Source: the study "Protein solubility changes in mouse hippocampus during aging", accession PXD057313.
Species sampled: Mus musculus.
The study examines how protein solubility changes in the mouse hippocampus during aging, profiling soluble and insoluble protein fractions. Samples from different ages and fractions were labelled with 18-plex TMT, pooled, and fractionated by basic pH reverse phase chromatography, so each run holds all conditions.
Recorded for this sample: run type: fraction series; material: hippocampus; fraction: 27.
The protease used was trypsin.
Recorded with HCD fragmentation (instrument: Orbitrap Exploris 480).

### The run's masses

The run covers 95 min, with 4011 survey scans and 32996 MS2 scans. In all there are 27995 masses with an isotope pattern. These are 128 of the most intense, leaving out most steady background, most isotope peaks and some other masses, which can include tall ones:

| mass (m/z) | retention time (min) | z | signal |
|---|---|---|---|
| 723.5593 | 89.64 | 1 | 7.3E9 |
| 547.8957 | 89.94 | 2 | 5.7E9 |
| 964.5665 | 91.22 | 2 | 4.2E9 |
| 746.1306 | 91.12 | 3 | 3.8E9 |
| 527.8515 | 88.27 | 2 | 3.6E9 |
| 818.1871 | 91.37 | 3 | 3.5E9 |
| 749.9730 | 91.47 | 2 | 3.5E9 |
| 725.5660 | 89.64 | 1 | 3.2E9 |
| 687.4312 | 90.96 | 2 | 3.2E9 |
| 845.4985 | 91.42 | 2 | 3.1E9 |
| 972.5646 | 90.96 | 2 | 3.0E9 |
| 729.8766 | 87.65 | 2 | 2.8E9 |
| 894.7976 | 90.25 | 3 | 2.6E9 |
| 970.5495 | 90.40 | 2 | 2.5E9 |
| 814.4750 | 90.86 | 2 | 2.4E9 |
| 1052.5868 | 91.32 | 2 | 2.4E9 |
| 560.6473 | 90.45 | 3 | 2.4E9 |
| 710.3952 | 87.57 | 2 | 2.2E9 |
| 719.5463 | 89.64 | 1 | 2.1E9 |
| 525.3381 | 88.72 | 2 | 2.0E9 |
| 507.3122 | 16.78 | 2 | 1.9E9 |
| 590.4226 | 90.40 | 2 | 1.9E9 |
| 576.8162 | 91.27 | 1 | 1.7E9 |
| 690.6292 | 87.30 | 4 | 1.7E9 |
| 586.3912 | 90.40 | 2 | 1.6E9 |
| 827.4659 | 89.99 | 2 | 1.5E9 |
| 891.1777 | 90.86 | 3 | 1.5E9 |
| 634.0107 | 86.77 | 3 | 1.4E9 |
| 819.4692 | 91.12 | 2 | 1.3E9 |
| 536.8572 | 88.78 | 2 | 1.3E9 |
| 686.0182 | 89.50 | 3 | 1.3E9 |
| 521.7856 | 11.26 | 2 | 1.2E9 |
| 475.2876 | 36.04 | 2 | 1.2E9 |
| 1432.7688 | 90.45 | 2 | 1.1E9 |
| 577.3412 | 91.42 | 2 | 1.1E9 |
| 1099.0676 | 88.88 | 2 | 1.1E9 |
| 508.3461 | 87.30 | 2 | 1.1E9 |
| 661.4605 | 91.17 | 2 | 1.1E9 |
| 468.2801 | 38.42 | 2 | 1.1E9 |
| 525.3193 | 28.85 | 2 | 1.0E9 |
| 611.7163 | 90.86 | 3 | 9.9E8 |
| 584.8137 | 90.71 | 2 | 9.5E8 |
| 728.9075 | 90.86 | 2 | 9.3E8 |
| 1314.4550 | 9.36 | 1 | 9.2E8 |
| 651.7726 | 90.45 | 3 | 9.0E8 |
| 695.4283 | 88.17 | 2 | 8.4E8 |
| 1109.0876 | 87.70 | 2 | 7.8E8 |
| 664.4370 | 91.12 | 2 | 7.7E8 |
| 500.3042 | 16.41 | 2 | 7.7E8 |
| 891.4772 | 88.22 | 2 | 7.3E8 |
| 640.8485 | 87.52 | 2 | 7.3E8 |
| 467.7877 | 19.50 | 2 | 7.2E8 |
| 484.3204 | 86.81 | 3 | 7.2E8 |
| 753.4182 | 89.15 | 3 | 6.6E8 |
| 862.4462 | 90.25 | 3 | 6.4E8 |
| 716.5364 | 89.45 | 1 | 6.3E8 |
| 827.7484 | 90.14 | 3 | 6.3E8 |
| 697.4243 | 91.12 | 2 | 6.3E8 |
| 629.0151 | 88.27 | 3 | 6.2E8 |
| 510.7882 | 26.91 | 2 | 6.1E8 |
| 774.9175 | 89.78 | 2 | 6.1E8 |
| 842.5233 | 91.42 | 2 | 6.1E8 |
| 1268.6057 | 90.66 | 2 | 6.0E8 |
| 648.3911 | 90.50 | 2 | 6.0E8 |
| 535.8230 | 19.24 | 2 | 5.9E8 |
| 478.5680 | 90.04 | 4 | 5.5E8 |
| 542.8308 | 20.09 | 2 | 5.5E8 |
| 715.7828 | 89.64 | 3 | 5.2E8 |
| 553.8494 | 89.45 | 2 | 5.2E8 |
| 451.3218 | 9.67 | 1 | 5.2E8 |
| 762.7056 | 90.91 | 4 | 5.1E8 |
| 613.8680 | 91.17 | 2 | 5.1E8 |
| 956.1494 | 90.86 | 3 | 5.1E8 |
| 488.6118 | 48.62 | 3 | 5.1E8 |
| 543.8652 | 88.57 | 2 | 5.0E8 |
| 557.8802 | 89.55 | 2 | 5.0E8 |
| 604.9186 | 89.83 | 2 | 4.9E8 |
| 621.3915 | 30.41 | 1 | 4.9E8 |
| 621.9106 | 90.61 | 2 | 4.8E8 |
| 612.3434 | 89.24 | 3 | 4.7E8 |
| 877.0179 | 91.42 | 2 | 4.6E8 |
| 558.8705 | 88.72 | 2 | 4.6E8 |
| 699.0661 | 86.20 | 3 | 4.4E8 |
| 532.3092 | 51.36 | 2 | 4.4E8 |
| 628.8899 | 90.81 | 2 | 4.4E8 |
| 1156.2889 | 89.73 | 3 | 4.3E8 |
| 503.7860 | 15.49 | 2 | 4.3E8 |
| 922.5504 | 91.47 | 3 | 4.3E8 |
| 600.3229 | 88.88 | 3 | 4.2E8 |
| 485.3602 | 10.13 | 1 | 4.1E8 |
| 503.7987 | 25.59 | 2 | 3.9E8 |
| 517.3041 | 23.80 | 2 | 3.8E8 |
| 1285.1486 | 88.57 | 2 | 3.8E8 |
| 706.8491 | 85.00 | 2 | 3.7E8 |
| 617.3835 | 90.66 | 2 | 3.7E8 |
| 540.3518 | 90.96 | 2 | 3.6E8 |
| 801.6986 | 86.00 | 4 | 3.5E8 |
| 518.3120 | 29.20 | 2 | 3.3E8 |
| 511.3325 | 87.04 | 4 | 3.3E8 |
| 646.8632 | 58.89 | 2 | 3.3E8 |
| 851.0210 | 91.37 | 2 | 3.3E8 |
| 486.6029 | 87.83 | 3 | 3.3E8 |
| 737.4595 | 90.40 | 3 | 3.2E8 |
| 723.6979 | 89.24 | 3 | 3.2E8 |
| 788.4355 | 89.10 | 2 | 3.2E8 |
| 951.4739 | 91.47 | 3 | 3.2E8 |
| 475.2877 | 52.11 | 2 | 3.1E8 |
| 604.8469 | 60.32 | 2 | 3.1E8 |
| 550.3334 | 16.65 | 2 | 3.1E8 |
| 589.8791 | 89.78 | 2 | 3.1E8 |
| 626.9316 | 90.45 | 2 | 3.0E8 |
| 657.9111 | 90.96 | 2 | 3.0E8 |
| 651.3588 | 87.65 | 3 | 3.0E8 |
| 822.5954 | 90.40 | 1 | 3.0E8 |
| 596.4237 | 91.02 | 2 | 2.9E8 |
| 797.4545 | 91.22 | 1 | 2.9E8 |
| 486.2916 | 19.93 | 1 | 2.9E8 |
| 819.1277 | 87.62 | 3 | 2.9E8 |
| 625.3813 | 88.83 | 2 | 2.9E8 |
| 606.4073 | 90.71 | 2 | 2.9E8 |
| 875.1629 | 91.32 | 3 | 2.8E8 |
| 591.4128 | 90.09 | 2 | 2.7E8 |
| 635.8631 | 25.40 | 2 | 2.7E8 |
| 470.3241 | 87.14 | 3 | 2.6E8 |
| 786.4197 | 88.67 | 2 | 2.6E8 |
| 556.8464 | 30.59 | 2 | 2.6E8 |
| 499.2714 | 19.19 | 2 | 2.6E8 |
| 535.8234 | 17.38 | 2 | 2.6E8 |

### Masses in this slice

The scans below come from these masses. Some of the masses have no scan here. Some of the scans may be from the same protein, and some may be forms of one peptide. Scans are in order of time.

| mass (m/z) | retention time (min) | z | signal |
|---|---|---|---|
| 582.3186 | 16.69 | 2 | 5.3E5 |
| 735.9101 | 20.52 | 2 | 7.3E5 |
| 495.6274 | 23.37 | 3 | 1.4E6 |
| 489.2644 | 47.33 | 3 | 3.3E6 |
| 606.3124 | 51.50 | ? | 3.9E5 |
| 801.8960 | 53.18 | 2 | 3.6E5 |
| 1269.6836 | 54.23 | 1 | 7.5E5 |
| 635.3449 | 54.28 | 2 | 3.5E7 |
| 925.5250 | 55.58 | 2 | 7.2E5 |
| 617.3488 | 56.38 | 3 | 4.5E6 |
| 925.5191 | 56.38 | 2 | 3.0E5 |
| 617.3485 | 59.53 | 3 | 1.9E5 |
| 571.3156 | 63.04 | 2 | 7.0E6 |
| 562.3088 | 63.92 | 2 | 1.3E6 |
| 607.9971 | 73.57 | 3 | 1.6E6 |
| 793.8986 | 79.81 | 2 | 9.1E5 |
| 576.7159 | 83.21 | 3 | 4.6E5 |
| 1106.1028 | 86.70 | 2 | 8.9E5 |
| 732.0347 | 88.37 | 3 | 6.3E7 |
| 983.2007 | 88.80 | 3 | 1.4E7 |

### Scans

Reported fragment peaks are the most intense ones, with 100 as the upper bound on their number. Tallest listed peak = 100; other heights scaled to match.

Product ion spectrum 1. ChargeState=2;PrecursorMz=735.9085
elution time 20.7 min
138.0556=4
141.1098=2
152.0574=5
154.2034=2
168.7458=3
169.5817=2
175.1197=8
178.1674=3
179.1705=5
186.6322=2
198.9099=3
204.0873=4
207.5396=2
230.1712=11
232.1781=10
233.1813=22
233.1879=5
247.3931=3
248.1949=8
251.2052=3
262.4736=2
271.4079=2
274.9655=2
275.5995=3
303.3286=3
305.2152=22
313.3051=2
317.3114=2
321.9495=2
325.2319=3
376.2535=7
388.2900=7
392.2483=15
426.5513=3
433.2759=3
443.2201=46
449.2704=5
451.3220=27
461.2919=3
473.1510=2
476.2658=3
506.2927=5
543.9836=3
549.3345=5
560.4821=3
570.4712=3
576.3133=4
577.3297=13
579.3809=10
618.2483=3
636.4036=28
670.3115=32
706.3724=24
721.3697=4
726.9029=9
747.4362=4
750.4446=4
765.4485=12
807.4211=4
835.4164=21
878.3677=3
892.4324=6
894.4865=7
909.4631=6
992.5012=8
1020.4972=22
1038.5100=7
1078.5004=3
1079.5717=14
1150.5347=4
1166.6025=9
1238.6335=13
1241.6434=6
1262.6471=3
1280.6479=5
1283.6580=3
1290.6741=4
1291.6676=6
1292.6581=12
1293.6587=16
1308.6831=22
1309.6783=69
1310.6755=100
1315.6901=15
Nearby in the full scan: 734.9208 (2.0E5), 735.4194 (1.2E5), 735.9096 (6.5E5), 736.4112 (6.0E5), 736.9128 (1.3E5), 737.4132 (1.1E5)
Sequences that fit: {"(tmtpro)-SGGAEEGQK(tmtpro)": "99%"}
Source protein: Protein RRP5 homolog (Pdcd11, Q6NS46)
Peak annotations:
* 451.3220 = y1
* 579.3809 = y2
* 636.4036 = y3
* 765.4485 = y4
* 894.4865 = y5
* 1079.5717 = y8
* 392.2483 = b1
* 449.2704 = b2
* 506.2927 = b3
* 577.3297 = b4
* 706.3724 = b5
* 835.4164 = b6
* 892.4324 = b7
* 1020.4972 = b8
* 747.4362 = y4-H2O
* 549.3345 = a4
* 807.4211 = a6
* 992.5012 = a8
* 726.9029 = precursor-H2O^2
* 305.2152 = whole tag

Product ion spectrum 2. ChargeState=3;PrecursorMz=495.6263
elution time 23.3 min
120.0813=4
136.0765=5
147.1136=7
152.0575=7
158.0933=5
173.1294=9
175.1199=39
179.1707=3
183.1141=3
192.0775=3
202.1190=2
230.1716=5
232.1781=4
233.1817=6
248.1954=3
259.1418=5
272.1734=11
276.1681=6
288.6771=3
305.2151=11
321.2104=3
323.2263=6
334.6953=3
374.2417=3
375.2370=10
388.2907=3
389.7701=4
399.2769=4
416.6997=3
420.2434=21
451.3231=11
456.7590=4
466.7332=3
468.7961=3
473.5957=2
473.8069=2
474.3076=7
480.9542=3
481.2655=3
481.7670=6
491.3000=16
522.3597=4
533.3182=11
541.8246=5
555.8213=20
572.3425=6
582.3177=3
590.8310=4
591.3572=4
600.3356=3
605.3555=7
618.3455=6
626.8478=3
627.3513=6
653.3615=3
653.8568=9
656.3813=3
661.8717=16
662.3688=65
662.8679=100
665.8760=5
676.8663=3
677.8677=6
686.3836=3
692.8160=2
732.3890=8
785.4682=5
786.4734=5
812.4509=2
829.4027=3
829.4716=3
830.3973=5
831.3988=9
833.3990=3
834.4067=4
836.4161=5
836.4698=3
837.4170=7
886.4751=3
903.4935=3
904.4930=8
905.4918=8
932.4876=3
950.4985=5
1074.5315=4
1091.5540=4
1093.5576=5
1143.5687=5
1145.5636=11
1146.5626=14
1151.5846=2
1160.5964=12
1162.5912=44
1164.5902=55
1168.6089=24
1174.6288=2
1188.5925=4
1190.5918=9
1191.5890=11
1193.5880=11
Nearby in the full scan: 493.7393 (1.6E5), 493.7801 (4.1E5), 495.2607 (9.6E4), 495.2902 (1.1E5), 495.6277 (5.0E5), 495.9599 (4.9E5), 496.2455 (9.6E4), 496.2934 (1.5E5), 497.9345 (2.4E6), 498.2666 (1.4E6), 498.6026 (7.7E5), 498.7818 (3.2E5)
Sequences that fit: {"(tmtpro)-DEK(tmtpro)EVTR": "99%"}
Source protein: U3 small nucleolar RNA-associated protein 15 homolog (Utp15, Q8C7V3)
Peak annotations:
* 175.1199 = y1
* 276.1681 = y2
* 375.2370 = y3
* 468.7961 = y5^2
* 533.3182 = y6^2
* 420.2434 = b1
* 491.3000 = b3^2
* 555.8213 = b4^2
* 605.3555 = b5^2
* 158.0933 = y1-NH3
* 259.1418 = y2-NH3
* 305.2151 = whole tag

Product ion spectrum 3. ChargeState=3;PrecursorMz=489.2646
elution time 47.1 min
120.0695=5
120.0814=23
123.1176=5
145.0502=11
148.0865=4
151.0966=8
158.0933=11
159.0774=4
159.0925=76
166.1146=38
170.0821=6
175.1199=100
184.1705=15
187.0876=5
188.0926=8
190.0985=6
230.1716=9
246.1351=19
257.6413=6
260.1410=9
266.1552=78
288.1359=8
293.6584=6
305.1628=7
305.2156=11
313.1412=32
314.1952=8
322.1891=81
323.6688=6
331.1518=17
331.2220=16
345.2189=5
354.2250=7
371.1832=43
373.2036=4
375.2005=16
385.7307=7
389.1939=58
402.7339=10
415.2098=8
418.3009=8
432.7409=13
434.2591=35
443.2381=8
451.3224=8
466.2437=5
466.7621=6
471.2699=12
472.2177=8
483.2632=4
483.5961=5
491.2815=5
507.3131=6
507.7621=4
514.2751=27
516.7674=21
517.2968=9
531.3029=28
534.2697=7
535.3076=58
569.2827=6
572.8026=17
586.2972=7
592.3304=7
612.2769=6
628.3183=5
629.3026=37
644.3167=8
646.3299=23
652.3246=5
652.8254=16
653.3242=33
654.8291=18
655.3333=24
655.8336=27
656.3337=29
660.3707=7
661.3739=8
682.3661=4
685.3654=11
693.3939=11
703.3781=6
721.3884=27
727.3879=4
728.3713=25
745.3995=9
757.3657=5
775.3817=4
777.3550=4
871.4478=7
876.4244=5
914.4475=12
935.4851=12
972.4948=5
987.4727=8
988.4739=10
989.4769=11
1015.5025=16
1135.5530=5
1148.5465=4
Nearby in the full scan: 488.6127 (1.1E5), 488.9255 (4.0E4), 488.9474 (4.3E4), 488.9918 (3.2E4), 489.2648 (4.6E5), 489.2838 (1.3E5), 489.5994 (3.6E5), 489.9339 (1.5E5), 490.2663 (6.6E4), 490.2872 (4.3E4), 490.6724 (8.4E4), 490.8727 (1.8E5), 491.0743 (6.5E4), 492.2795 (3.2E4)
Sequences that fit: {"(tmtpro)-ETWVDAERR": "99%"}
Source protein: Aggrecan core protein (Acan, Q61282)
Peak annotations:
* 175.1199 = y1
* 331.2220 = y2
* 166.1146 = y2^2
* 531.3029 = y4
* 266.1552 = y4^2
* 646.3299 = y5
* 323.6688 = y5^2
* 745.3995 = y6
* 373.2036 = y6^2
* 466.2437 = y7^2
* 516.7674 = y8^2
* 434.2591 = b1
* 535.3076 = b2
* 721.3884 = b3
* 935.4851 = b5
* 158.0933 = y1-NH3
* 314.1952 = y2-NH3
* 443.2381 = y3-NH3
* 514.2751 = y4-NH3
* 257.6413 = y4-NH3^2
* 628.3183 = y5-H2O
* 629.3026 = y5-NH3
* 727.3879 = y6-H2O
* 728.3713 = y6-NH3
* 914.4475 = y7-NH3
* 1015.5025 = y8-NH3
* 507.7621 = y8-H2O^2
* 517.2968 = b2-H2O
* 703.3781 = b3-H2O
* 507.3131 = a2
* 693.3939 = a3
* 483.2632 = precursor-H2O^3
* 260.1410 = int(TW-CO)
* 288.1359 = int(TW)
* 472.2177 = int(DAER)
* 159.0925 = imm W
* 305.2156 = whole tag
* 483.5961 = precursor-H2O^3 M+1

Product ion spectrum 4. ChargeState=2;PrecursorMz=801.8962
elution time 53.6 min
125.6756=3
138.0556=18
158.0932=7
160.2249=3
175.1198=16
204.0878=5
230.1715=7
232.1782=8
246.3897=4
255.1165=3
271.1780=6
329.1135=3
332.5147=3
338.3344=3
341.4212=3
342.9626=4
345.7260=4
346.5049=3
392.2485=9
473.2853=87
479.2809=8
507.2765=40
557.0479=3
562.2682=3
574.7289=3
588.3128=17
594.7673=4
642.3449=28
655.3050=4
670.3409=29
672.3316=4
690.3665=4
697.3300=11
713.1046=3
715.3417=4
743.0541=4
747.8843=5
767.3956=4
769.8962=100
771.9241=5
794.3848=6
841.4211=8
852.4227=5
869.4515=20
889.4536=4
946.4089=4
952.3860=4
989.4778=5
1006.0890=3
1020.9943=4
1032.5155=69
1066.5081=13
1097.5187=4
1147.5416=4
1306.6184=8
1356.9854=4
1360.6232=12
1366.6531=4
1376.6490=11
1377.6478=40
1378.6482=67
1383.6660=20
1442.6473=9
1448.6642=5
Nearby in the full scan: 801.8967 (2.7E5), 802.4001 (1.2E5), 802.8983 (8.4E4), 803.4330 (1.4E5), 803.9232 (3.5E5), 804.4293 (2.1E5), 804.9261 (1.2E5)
Sequences that fit: {"(tmtpro)-SDYPM(ox)TDGQLR": "99%"}
Source protein: Ubiquitin domain-containing protein 1 (Ubtd1, Q91WB7) (or a close relative)
Peak annotations:
* 175.1198 = y1
* 473.2853 = y4
* 588.3128 = y5
* 392.2485 = b1
* 507.2765 = b2
* 670.3409 = b3
* 767.3956 = b4
* 158.0932 = y1-NH3
* 271.1780 = y2-NH3
* 672.3316 = y6-NH3
* 869.4515 = y8-CH4SO
* 1032.5155 = y9-CH4SO
* 1147.5416 = y10-CH4SO
* 1066.5081 = b7-CH4SO
* 479.2809 = a2
* 642.3449 = a3
* 769.8962 = precursor-CH4SO^2

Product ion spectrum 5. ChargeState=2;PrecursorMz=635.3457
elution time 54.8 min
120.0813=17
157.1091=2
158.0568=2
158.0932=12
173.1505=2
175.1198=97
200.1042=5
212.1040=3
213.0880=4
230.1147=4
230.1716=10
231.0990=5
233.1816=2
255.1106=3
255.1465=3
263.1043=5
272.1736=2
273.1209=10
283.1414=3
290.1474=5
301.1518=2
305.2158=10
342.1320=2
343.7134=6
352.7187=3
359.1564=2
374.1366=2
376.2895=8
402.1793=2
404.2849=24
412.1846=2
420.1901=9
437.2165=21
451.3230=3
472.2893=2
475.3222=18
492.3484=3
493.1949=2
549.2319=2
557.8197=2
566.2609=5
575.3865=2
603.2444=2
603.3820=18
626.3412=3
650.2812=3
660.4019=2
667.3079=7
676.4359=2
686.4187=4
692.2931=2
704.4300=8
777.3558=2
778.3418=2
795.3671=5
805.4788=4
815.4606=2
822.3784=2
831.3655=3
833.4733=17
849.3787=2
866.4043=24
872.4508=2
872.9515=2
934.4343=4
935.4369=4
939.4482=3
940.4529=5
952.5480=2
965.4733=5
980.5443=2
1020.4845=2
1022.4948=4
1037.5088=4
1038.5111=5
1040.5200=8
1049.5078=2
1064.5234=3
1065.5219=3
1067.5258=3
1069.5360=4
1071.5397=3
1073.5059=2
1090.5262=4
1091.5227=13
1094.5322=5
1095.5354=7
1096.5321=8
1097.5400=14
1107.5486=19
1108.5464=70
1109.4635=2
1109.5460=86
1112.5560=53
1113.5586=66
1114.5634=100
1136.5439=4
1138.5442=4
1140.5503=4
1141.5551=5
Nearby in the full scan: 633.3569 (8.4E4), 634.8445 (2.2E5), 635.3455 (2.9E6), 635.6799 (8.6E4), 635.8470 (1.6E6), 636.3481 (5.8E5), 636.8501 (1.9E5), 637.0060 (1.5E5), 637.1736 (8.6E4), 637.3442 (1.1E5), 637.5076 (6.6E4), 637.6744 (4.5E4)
Sequences that fit: {"(tmtpro)-VAQTEFDR": "99%"}
Source protein: Endophilin-B2 (Sh3glb2, Q8R3V5)
Peak annotations:
* 175.1198 = y1
* 290.1474 = y2
* 437.2165 = y3
* 566.2609 = y4
* 667.3079 = y5
* 795.3671 = y6
* 866.4043 = y7
* 404.2849 = b1
* 475.3222 = b2
* 603.3820 = b3
* 704.4300 = b4
* 833.4733 = b5
* 980.5443 = b6
* 157.1091 = y1-H2O
* 158.0932 = y1-NH3
* 273.1209 = y2-NH3
* 420.1901 = y3-NH3
* 549.2319 = y4-NH3
* 650.2812 = y5-NH3
* 777.3558 = y6-H2O
* 778.3418 = y6-NH3
* 849.3787 = y7-NH3
* 686.4187 = b4-H2O
* 815.4606 = b5-H2O
* 376.2895 = a1
* 575.3865 = a3
* 676.4359 = a4
* 805.4788 = a5
* 952.5480 = a6
* 626.3412 = precursor-H2O^2
* 283.1414 = int(AQT-H2O)
* 301.1518 = int(AQT)
* 359.1564 = int(QTE)
* 493.1949 = int(TEFD)
* 120.0813 = imm F
* 305.2158 = whole tag

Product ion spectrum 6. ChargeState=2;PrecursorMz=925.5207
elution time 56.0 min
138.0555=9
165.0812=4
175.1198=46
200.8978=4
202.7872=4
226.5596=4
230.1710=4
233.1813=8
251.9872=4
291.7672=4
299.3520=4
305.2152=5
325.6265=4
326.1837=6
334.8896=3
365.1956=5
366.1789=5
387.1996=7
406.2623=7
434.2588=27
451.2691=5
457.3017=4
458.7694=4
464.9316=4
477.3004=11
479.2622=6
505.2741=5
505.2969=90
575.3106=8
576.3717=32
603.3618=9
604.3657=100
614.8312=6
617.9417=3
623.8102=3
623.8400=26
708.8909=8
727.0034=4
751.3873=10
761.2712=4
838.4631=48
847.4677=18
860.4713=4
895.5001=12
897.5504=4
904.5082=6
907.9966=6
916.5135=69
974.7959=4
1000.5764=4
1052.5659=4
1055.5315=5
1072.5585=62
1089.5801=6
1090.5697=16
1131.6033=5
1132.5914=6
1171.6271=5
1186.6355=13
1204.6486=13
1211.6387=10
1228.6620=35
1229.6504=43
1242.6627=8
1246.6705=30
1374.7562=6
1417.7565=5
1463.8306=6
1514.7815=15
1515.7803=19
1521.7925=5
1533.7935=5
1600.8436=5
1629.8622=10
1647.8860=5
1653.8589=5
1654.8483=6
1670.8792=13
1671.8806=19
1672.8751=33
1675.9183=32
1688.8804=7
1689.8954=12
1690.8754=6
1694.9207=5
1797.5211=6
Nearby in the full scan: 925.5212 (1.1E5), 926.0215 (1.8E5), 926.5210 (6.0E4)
Sequences that fit: {"(tmtpro)-EAVPPGNIPQRPDR": "98%"}
Source protein: Leucine-rich repeat-containing protein 7 (Lrrc7, Q80TE7)
Peak annotations:
* 175.1198 = y1
* 387.1996 = y3
* 1052.5659 = y9
* 575.3106 = y10^2
* 1246.6705 = y11
* 623.8400 = y11^2
* 708.8909 = y13^2
* 434.2588 = b1
* 505.2969 = b2
* 604.3657 = b3
* 1463.8306 = b11
* 1675.9183 = b13
* 838.4631 = b13^2
* 751.3873 = y6-NH3
* 1131.6033 = y10-H2O
* 1132.5914 = y10-NH3
* 1228.6620 = y11-H2O
* 1229.6504 = y11-NH3
* 614.8312 = y11-H2O^2
* 406.2623 = a1
* 477.3004 = a2
* 576.3717 = a3
* 916.5135 = precursor-H2O^2
* 366.1789 = int(PPGN)
* 479.2622 = int(PPGNI)
* 305.2152 = whole tag

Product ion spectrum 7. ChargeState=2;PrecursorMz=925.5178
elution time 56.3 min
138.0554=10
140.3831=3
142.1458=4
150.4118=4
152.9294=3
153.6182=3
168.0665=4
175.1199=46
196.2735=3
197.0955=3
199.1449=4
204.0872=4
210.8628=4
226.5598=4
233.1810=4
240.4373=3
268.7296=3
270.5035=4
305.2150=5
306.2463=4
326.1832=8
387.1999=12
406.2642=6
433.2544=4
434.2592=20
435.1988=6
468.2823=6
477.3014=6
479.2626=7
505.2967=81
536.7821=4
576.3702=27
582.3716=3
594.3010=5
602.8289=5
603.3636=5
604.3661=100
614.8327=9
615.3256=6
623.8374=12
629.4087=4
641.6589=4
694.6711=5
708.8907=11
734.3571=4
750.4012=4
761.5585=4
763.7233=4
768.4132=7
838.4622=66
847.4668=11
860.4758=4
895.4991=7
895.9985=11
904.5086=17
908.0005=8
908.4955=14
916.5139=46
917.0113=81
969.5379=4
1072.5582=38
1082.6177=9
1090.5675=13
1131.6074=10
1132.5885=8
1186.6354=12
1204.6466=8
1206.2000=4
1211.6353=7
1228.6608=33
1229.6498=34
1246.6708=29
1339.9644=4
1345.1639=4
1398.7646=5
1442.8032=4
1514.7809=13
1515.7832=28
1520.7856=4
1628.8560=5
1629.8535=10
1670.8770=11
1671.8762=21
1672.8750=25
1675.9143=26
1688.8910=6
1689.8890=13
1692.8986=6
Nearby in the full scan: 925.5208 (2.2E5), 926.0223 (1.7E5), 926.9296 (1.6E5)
Same precursor as scan 6 and at about the same time. Shared peaks include that scan's b3, b13, b13^2, y1, y3, y11, y11^2 and y13^2.
Sequences that fit: {"(tmtpro)-EAVPPGNIPQRPDR": "95%"}
Source protein: Leucine-rich repeat-containing protein 7 (Lrrc7, Q80TE7)
Peak annotations:
* 175.1199 = y1
* 387.1999 = y3
* 768.4132 = y6
* 1246.6708 = y11
* 623.8374 = y11^2
* 708.8907 = y13^2
* 434.2592 = b1
* 505.2967 = b2
* 604.3661 = b3
* 969.5379 = b7
* 1082.6177 = b8
* 1675.9143 = b13
* 838.4622 = b13^2
* 750.4012 = y6-H2O
* 1131.6074 = y10-H2O
* 1132.5885 = y10-NH3
* 1228.6608 = y11-H2O
* 1229.6498 = y11-NH3
* 614.8327 = y11-H2O^2
* 615.3256 = y11-NH3^2
* 1398.7646 = y13-H2O
* 406.2642 = a1
* 477.3014 = a2
* 576.3702 = a3
* 916.5139 = precursor-H2O^2
* 917.0113 = precursor-NH3^2
* 479.2626 = int(PPGNI)
* 594.3010 = int(PQRPD)
* 305.2150 = whole tag

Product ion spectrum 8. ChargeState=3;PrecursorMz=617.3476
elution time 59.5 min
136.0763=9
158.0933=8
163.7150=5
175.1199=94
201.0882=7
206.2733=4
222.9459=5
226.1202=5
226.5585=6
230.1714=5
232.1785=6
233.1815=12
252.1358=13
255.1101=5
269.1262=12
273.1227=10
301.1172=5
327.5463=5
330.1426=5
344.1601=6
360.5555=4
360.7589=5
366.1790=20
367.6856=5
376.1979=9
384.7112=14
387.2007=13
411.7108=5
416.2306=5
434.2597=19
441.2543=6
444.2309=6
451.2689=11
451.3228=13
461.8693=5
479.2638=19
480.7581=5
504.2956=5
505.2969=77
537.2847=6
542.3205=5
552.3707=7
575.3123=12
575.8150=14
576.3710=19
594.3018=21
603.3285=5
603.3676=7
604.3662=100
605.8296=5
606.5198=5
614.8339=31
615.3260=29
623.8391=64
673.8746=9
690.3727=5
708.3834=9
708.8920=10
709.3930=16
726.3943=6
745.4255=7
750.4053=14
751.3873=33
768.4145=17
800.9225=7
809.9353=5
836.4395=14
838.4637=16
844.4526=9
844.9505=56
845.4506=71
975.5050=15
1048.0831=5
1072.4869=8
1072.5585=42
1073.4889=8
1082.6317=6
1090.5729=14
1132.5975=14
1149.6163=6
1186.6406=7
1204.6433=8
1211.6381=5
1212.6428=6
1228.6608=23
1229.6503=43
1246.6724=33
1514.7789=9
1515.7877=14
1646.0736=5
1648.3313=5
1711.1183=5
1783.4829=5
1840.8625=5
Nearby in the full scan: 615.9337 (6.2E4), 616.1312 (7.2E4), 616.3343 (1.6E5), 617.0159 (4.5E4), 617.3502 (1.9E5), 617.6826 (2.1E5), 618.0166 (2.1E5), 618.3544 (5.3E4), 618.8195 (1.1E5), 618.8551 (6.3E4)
The same neutral mass as scan 7, in a different charge state, but 3 min later. The peaks in common include scan 7's b8, b13^2, y1, y3, y6, y11, y11^2 and y13^2.
Sequences that fit: {"(tmtpro)-EAVPPGNIPQRPDR": "99%"}
Source protein: Leucine-rich repeat-containing protein 7 (Lrrc7, Q80TE7)
Peak annotations:
* 175.1199 = y1
* 387.2007 = y3
* 768.4145 = y6
* 384.7112 = y6^2
* 441.2543 = y7^2
* 1149.6163 = y10
* 575.3123 = y10^2
* 1246.6724 = y11
* 623.8391 = y11^2
* 416.2306 = y11^3
* 708.8920 = y13^2
* 434.2597 = b1
* 505.2969 = b2
* 604.3662 = b3
* 1082.6317 = b8
* 838.4637 = b13^2
* 158.0933 = y1-NH3
* 273.1227 = y2-NH3
* 750.4053 = y6-H2O
* 751.3873 = y6-NH3
* 376.1979 = y6-NH3^2
* 1132.5975 = y10-NH3
* 1228.6608 = y11-H2O
* 1229.6503 = y11-NH3
* 614.8339 = y11-H2O^2
* 615.3260 = y11-NH3^2
* 576.3710 = a3
* 226.1202 = int(PQ)
* 252.1358 = int(PPG)
* 269.1262 = int(PGN)
* 366.1790 = int(PPGN)
* 479.2638 = int(PPGNI)
* 594.3018 = int(PQRPD)
* 575.8150 = y10^2 M+1
* 709.3930 = y13^2 M+1

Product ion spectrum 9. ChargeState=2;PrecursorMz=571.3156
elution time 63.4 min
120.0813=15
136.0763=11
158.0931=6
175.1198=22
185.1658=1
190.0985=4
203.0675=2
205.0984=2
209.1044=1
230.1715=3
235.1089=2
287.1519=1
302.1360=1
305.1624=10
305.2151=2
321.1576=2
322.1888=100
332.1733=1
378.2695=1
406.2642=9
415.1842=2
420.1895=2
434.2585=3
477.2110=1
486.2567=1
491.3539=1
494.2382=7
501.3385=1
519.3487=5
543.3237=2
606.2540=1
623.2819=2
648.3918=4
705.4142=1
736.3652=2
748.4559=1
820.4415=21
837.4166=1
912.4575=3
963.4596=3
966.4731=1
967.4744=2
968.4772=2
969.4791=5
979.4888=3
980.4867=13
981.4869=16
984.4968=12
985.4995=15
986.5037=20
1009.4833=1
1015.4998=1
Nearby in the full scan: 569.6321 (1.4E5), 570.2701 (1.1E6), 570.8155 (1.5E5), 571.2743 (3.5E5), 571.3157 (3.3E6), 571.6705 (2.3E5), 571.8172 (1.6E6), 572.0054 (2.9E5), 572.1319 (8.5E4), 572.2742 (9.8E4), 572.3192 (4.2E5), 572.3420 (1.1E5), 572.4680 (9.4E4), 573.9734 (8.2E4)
Sequences that fit: {"(tmtpro)-TIEGDFR": "99%"}
Source protein: Aggrecan core protein (Acan, Q61282)
Peak annotations:
* 175.1198 = y1
* 322.1888 = y2
* 494.2382 = y4
* 623.2819 = y5
* 736.3652 = y6
* 406.2642 = b1
* 519.3487 = b2
* 648.3918 = b3
* 705.4142 = b4
* 820.4415 = b5
* 158.0931 = y1-NH3
* 305.1624 = y2-NH3
* 420.1895 = y3-NH3
* 477.2110 = y4-NH3
* 606.2540 = y5-NH3
* 501.3385 = b2-H2O
* 378.2695 = a1
* 491.3539 = a2
* 415.1842 = int(IEGD)
* 120.0813 = imm F
* 305.2151 = whole tag

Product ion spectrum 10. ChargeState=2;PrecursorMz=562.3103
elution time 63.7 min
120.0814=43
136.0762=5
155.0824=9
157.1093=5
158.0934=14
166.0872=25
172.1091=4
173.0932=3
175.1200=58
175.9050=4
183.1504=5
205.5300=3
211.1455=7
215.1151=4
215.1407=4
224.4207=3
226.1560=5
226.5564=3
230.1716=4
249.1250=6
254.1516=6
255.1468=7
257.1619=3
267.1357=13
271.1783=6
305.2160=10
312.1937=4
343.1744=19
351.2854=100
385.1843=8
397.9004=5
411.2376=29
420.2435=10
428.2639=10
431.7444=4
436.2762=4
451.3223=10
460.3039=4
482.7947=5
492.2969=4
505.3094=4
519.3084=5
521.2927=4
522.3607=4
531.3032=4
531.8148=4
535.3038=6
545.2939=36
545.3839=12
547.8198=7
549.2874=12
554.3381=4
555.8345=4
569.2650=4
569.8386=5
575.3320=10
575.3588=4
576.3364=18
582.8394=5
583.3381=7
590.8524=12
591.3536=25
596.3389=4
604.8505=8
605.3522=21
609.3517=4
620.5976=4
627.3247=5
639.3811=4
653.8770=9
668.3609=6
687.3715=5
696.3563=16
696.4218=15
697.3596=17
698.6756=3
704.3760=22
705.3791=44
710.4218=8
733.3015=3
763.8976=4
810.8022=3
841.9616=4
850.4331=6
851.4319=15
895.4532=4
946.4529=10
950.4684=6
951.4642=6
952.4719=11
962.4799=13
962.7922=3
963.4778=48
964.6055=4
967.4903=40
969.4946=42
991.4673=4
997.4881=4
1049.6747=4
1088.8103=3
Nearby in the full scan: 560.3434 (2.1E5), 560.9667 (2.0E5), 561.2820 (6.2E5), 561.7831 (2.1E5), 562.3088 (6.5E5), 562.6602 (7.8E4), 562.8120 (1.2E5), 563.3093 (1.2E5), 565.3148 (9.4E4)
Sequences that fit: {"(tmtpro)-DEFPGVR": "98%"}
Source protein: Aggrecan core protein (Acan, Q61282)
Peak annotations:
* 175.1200 = y1
* 428.2639 = y4
* 575.3320 = y5
* 704.3760 = y6
* 420.2435 = b1
* 549.2874 = b2
* 696.3563 = b3
* 850.4331 = b5
* 157.1093 = y1-H2O
* 158.0934 = y1-NH3
* 257.1619 = y2-NH3
* 411.2376 = y4-NH3
* 521.2927 = a2
* 668.3609 = a3
* 254.1516 = int(PGV)
* 120.0814 = imm F
* 305.2160 = whole tag

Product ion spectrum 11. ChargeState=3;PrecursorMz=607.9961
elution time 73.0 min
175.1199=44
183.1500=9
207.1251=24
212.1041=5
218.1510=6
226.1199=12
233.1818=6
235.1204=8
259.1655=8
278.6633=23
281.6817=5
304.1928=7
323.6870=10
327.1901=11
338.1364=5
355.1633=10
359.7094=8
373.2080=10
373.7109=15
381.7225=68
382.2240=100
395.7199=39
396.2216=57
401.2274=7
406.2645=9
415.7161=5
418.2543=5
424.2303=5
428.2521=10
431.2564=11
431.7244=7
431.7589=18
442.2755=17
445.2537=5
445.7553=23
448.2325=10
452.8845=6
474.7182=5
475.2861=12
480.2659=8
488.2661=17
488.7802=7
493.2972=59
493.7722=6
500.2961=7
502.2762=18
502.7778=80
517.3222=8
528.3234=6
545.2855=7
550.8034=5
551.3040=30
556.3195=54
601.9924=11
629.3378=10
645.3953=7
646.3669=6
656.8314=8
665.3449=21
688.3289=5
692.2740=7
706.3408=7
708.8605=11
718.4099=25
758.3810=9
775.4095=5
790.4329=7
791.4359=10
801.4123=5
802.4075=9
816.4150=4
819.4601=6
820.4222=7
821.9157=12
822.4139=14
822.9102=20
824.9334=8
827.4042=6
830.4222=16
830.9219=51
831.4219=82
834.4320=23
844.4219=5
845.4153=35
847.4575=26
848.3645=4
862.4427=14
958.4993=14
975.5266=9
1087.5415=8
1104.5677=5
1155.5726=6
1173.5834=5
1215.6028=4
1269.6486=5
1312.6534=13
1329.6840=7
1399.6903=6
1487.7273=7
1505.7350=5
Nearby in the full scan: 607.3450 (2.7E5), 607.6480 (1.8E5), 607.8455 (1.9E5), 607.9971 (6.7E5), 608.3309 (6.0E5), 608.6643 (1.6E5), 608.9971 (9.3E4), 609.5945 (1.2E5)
Sequences that fit: {"(tmtpro)-TSPQELSEEVSRR": "99%"}
Source protein: E3 ubiquitin-protein ligase NEDD4-like (Nedd4l, Q8CFI0)
Peak annotations:
* 175.1199 = y1
* 418.2543 = y3
* 517.3222 = y4
* 259.1655 = y4^2
* 646.3669 = y5
* 323.6870 = y5^2
* 775.4095 = y6
* 862.4427 = y7
* 431.7244 = y7^2
* 975.5266 = y8
* 488.2661 = y8^2
* 1104.5677 = y9
* 1329.6840 = y11
* 665.3449 = y11^2
* 708.8605 = y12^2
* 406.2645 = b1
* 493.2972 = b2
* 718.4099 = b4
* 847.4575 = b5
* 401.2274 = y3-NH3
* 500.2961 = y4-NH3
* 629.3378 = y5-NH3
* 758.3810 = y6-NH3
* 845.4153 = y7-NH3
* 958.4993 = y8-NH3
* 1087.5415 = y9-NH3
* 1215.6028 = y10-NH3
* 1312.6534 = y11-NH3
* 656.8314 = y11-NH3^2
* 1399.6903 = y12-NH3
* 475.2861 = b2-H2O
* 830.4222 = b5-NH3
* 819.4601 = a5
* 601.9924 = precursor-H2O^3
* 355.1633 = int(PQE)

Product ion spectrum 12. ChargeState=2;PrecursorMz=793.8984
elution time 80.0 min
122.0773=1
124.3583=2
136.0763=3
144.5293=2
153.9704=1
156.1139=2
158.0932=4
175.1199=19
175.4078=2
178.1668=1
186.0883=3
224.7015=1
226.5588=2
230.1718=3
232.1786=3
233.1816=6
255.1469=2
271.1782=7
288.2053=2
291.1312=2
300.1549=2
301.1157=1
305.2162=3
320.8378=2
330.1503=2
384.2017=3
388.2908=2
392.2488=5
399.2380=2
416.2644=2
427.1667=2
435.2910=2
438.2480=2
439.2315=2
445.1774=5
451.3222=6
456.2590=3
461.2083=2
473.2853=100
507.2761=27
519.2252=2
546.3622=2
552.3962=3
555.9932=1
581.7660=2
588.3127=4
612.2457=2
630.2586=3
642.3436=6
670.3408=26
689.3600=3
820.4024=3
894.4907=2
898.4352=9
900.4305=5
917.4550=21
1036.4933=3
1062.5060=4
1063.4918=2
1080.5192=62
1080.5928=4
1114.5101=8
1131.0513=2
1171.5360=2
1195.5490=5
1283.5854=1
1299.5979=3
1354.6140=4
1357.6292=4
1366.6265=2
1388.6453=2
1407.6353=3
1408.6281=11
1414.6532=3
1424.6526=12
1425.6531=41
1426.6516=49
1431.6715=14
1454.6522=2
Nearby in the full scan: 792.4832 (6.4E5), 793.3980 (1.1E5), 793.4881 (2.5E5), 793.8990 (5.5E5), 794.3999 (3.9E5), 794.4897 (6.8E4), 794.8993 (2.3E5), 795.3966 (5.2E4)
Relative to scan 4, this peptide measures about 16.00 Da lighter. Recurring here: that scan's b1, b2, b3, y1, y4 and y5.
Sequences that fit: {"(tmtpro)-SDYPMTDGQLR": "99%"}
Source protein: Ubiquitin domain-containing protein 1 (Ubtd1, Q91WB7) (or a close relative)
Peak annotations:
* 175.1199 = y1
* 288.2053 = y2
* 416.2644 = y3
* 473.2853 = y4
* 588.3127 = y5
* 689.3600 = y6
* 820.4024 = y7
* 917.4550 = y8
* 1080.5192 = y9
* 1195.5490 = y10
* 392.2488 = b1
* 507.2761 = b2
* 670.3408 = b3
* 898.4352 = b5
* 1114.5101 = b7
* 1171.5360 = b8
* 1299.5979 = b9
* 158.0932 = y1-NH3
* 271.1782 = y2-NH3
* 399.2380 = y3-NH3
* 456.2590 = y4-NH3
* 900.4305 = y8-NH3
* 1062.5060 = y9-H2O
* 1063.4918 = y9-NH3
* 642.3436 = a3
* 186.0883 = int(GQ)
* 301.1157 = int(DGQ)
* 330.1503 = int(PMT)
* 445.1774 = int(PMTD)
* 630.2586 = int(PMTDGQ)
* 136.0763 = imm Y
* 305.2162 = whole tag

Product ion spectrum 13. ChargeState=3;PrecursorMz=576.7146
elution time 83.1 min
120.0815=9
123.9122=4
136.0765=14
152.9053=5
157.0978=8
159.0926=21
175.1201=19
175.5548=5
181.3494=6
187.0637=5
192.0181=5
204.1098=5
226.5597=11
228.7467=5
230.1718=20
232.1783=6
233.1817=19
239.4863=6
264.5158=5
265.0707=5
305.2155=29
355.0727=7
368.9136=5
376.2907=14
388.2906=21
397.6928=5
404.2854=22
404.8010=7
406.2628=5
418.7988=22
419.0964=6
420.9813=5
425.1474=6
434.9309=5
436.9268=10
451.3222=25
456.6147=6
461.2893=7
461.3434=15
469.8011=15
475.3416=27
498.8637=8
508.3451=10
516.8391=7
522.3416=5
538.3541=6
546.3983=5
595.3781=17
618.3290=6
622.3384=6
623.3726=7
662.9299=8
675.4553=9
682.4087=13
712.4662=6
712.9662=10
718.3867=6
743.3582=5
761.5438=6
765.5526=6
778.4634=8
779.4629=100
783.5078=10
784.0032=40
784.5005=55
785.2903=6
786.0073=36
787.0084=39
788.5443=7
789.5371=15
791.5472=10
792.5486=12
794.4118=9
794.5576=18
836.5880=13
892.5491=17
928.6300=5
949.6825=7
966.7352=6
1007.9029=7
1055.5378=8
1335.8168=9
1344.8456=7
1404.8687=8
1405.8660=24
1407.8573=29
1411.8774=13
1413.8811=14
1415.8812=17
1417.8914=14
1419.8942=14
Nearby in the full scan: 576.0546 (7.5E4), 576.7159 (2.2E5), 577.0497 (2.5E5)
Sequences that fit: {"(tmtpro)-VK(tmtpro)LPSGSK(tmtpro)": "99%"}
Source protein: Large ribosomal subunit protein uL2 (Rpl8, P62918)
Peak annotations:
* 451.3222 = y1
* 538.3541 = y2
* 595.3781 = y3
* 682.4087 = y4
* 779.4629 = y5
* 892.5491 = y6
* 662.9299 = y7^2
* 404.2854 = b1
* 836.5880 = b2
* 418.7988 = b2^2
* 949.6825 = b3
* 475.3416 = b3^2
* 376.2907 = a1
* 305.2155 = whole tag

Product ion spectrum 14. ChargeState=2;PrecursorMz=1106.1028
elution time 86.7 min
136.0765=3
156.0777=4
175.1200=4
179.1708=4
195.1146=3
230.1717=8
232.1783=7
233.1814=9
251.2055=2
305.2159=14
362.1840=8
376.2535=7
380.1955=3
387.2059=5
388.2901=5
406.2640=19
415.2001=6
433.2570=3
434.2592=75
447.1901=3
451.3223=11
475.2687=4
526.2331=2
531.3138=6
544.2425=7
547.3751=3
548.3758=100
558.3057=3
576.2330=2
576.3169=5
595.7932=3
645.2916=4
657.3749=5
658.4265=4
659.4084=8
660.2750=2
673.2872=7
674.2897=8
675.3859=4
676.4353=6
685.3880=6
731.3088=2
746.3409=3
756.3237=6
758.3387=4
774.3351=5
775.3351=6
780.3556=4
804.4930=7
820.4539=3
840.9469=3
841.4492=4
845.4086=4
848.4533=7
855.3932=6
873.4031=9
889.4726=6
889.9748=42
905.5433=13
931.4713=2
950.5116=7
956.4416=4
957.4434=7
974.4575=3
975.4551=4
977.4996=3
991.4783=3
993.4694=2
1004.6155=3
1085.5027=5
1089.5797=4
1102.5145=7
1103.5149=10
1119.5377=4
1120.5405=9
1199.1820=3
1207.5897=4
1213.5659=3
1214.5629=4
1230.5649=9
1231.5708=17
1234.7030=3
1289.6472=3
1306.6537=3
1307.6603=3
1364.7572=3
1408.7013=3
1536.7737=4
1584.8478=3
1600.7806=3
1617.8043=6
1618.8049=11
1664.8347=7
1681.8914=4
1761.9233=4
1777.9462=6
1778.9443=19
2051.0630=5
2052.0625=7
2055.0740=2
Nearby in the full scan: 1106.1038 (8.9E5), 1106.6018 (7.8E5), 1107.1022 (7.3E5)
Sequences that fit: {"(tmtpro)-EPPGYEETVTQQPK(tmtpro)": "99%"}
Source protein: Myocardin-related transcription factor A (Mrtfa, Q8K4J6)
Peak annotations:
* 451.3223 = y1
* 548.3758 = y2
* 676.4353 = y3
* 804.4930 = y4
* 905.5433 = y5
* 1004.6155 = y6
* 1234.7030 = y8
* 840.9469 = y12^2
* 1777.9462 = y13
* 889.4726 = y13^2
* 434.2592 = b1
* 531.3138 = b2
* 685.3880 = b4
* 848.4533 = b5
* 977.4996 = b6
* 1207.5897 = b8
* 1306.6537 = b9
* 658.4265 = y3-H2O
* 659.4084 = y3-NH3
* 406.2640 = a1
* 820.4539 = a5
* 415.2001 = int(PPGY)
* 447.1901 = int(PGYE)
* 544.2425 = int(PPGYE)
* 576.2330 = int(PGYEE)
* 673.2872 = int(PPGYEE)
* 136.0765 = imm Y
* 305.2159 = whole tag
* 841.4492 = y12^2 M+1
* 1307.6603 = b9 M+1

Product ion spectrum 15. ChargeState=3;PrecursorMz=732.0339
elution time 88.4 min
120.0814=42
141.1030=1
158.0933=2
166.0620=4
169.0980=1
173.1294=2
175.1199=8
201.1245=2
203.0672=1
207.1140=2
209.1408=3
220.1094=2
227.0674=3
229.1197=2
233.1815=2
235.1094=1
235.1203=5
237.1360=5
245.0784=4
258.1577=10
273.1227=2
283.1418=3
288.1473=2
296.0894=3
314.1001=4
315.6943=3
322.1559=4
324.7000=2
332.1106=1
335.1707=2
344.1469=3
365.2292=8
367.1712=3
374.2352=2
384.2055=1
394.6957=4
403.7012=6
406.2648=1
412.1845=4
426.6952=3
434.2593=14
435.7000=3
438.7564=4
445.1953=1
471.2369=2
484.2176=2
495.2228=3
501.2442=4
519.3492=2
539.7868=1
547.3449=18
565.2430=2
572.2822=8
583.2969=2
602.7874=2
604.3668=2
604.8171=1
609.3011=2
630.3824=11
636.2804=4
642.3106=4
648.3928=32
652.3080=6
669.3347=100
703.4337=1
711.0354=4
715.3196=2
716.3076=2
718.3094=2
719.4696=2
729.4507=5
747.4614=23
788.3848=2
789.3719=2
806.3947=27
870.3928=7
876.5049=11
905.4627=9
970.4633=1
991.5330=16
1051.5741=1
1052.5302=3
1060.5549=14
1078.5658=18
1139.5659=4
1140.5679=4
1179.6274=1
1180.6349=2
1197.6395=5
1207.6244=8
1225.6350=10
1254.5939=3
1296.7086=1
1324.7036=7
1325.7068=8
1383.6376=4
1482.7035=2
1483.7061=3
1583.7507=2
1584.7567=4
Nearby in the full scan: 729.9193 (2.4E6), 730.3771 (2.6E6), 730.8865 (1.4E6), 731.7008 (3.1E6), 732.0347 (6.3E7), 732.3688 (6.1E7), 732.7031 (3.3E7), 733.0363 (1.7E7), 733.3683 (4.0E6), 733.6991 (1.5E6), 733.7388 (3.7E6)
Sequences that fit: {"(tmtpro)-EITVEDSFVHPANEM(ox)R": "99%"}
Source protein: Leucine-rich repeat-containing protein 7 (Lrrc7, Q80TE7)
Peak annotations:
* 175.1199 = y1
* 322.1559 = y2
* 565.2430 = y4
* 636.2804 = y5
* 367.1712 = y6^2
* 870.3928 = y7
* 435.7000 = y7^2
* 434.2593 = b1
* 547.3449 = b2
* 648.3928 = b3
* 747.4614 = b4
* 876.5049 = b5
* 991.5330 = b6
* 1078.5658 = b7
* 1225.6350 = b8
* 1324.7036 = b9
* 158.0933 = y1-NH3
* 258.1577 = y2-CH4SO
* 501.2442 = y4-CH4SO
* 572.2822 = y5-CH4SO
* 669.3347 = y6-CH4SO
* 715.3196 = y6-H2O
* 716.3076 = y6-NH3
* 335.1707 = y6-CH4SO^2
* 806.3947 = y7-CH4SO
* 403.7012 = y7-CH4SO^2
* 426.6952 = y7-H2O^2
* 905.4627 = y8-CH4SO
* 1052.5302 = y9-CH4SO
* 1139.5659 = y10-CH4SO
* 1254.5939 = y11-CH4SO
* 1383.6376 = y12-CH4SO
* 1482.7035 = y13-CH4SO
* 1583.7507 = y14-CH4SO
* 630.3824 = b3-H2O
* 729.4507 = b4-H2O
* 1060.5549 = b7-H2O
* 1207.6244 = b8-H2O
* 406.2648 = a1
* 519.3492 = a2
* 719.4696 = a4
* 1197.6395 = a8
* 1296.7086 = a9
* 141.1030 = int(PA-CO)
* 169.0980 = int(PA)
* 173.1294 = int(TV-CO)
* 201.1245 = int(TV)
* 203.0672 = int(DS)
* 207.1140 = int(SF-CO)
* 209.1408 = int(VH-CO)
* 227.0674 = int(ED-H2O)
* 229.1197 = int(VE)
* 235.1094 = int(SF)
* 235.1203 = int(HP)
* 237.1360 = int(VH)
* 245.0784 = int(ED)
* 283.1418 = int(PAN)
* 314.1001 = int(EDS-H2O)
* 332.1106 = int(EDS)
* 344.1469 = int(VED)
* 384.2055 = int(FVH)
* 412.1845 = int(PANE)
* 445.1953 = int(TVED)
* 471.2369 = int(SFVH)
* 120.0814 = imm F
* 1140.5679 = y10-CH4SO M+1
* 1325.7068 = b9 M+1
* 1483.7061 = y13-CH4SO M+1
* 1584.7567 = y14-CH4SO M+1

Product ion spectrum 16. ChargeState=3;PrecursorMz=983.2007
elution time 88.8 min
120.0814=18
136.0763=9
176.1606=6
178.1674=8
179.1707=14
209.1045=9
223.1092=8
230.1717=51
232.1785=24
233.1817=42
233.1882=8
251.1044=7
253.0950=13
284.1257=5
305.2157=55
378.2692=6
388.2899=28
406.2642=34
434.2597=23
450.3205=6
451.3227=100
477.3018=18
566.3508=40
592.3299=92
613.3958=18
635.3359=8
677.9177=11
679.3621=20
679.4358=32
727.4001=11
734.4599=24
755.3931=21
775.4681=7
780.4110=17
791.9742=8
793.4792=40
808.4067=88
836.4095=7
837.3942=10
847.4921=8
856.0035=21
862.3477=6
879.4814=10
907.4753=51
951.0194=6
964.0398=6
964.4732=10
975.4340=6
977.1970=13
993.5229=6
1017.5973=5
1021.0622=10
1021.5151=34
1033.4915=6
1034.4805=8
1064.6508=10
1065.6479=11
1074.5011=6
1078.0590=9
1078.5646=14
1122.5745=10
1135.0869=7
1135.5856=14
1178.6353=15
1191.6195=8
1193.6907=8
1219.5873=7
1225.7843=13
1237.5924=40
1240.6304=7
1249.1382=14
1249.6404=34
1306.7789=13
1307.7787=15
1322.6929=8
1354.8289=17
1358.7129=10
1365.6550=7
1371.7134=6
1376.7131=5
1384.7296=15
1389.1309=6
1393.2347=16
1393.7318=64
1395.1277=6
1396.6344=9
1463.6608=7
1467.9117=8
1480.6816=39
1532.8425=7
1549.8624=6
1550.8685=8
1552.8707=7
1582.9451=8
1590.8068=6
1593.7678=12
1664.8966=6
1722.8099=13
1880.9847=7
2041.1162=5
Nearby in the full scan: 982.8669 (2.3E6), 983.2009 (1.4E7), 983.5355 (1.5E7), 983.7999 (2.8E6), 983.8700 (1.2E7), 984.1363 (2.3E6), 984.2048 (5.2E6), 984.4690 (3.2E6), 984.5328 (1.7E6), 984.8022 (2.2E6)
Sequences that fit: {"(tmtpro)-TADSEVNTDQDIEK(tmtpro)NLDK(tmtpro)": "99%"}
Source protein: RING finger protein 214 (Rnf214, Q8BFU3)
Peak annotations:
* 451.3227 = y1
* 566.3508 = y2
* 679.4358 = y3
* 793.4792 = y4
* 1225.7843 = y5
* 613.3958 = y5^2
* 1354.8289 = y6
* 677.9177 = y6^2
* 1467.9117 = y7
* 734.4599 = y7^2
* 1582.9451 = y8
* 791.9742 = y8^2
* 856.0035 = y9^2
* 964.0398 = y11^2
* 2041.1162 = y12
* 1021.0622 = y12^2
* 1178.6353 = y15^2
* 406.2642 = b1
* 477.3018 = b2
* 592.3299 = b3
* 679.3621 = b4
* 808.4067 = b5
* 907.4753 = b6
* 1021.5151 = b7
* 1122.5745 = b8
* 1237.5924 = b9
* 1365.6550 = b10
* 1480.6816 = b11
* 1593.7678 = b12
* 1722.8099 = b13
* 1078.0590 = b14^2
* 1135.0869 = b15^2
* 1191.6195 = b16^2
* 1249.1382 = b17^2
* 775.4681 = y4-H2O
* 847.4921 = y9-NH3^2
* 1219.5873 = b9-H2O
* 1463.6608 = b11-NH3
* 1240.6304 = b17-NH3^2
* 378.2692 = a1
* 780.4110 = a5
* 879.4814 = a6
* 993.5229 = a7
* 977.1970 = precursor-H2O^3
* 305.2157 = whole tag
* 1078.5646 = b14^2 M+1
* 1135.5856 = b15^2 M+1
* 1249.6404 = b17^2 M+1

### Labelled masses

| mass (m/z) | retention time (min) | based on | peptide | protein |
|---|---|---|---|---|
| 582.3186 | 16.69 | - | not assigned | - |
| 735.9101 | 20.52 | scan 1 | (tmtpro)-SGGAEEGQK(tmtpro) | Pdcd11 |
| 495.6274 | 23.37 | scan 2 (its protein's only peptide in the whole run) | (tmtpro)-DEK(tmtpro)EVTR | Utp15 (rests on one peptide) |
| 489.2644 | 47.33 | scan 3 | (tmtpro)-ETWVDAERR | Acan |
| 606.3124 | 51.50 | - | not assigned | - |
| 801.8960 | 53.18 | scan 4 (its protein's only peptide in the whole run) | (tmtpro)-SDYPM(ox)TDGQLR | Ubtd1 (or a close relative) (rests on one peptide) |
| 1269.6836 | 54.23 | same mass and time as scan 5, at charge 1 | (tmtpro)-VAQTEFDR | Sh3glb2 |
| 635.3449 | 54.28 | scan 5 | (tmtpro)-VAQTEFDR | Sh3glb2 |
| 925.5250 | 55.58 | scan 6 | (tmtpro)-EAVPPGNIPQRPDR | Lrrc7 |
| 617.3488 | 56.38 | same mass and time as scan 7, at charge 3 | (tmtpro)-EAVPPGNIPQRPDR | Lrrc7 |
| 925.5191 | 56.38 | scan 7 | (tmtpro)-EAVPPGNIPQRPDR | Lrrc7 |
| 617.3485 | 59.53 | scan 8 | (tmtpro)-EAVPPGNIPQRPDR | Lrrc7 |
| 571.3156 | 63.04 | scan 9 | (tmtpro)-TIEGDFR | Acan |
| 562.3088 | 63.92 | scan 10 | (tmtpro)-DEFPGVR | Acan |
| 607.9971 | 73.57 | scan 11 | (tmtpro)-TSPQELSEEVSRR | Nedd4l |
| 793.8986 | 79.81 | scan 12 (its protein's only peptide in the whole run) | (tmtpro)-SDYPMTDGQLR | Ubtd1 (or a close relative) (rests on one peptide) |
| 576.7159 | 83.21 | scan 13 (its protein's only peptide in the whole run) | (tmtpro)-VK(tmtpro)LPSGSK(tmtpro) | Rpl8 (rests on one peptide) |
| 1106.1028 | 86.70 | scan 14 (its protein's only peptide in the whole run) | (tmtpro)-EPPGYEETVTQQPK(tmtpro) | Mrtfa (rests on one peptide) |
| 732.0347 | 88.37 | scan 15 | (tmtpro)-EITVEDSFVHPANEM(ox)R | Lrrc7 |
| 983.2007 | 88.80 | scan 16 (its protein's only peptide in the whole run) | (tmtpro)-TADSEVNTDQDIEK(tmtpro)NLDK(tmtpro) | Rnf214 (rests on one peptide) |

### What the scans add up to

- Scans 3, 9 and 10: 3 peptides of Aggrecan core protein (Acan, Q61282). These scans cover residues 225-231, 1941-1949 and 1985-1991 of its 2132 residues.
- Scans 6, 7, 8 and 15: 2 peptides of Leucine-rich repeat-containing protein 7 (Lrrc7, Q80TE7). These scans cover residues 623-638 and 744-757 of its 1490 residues.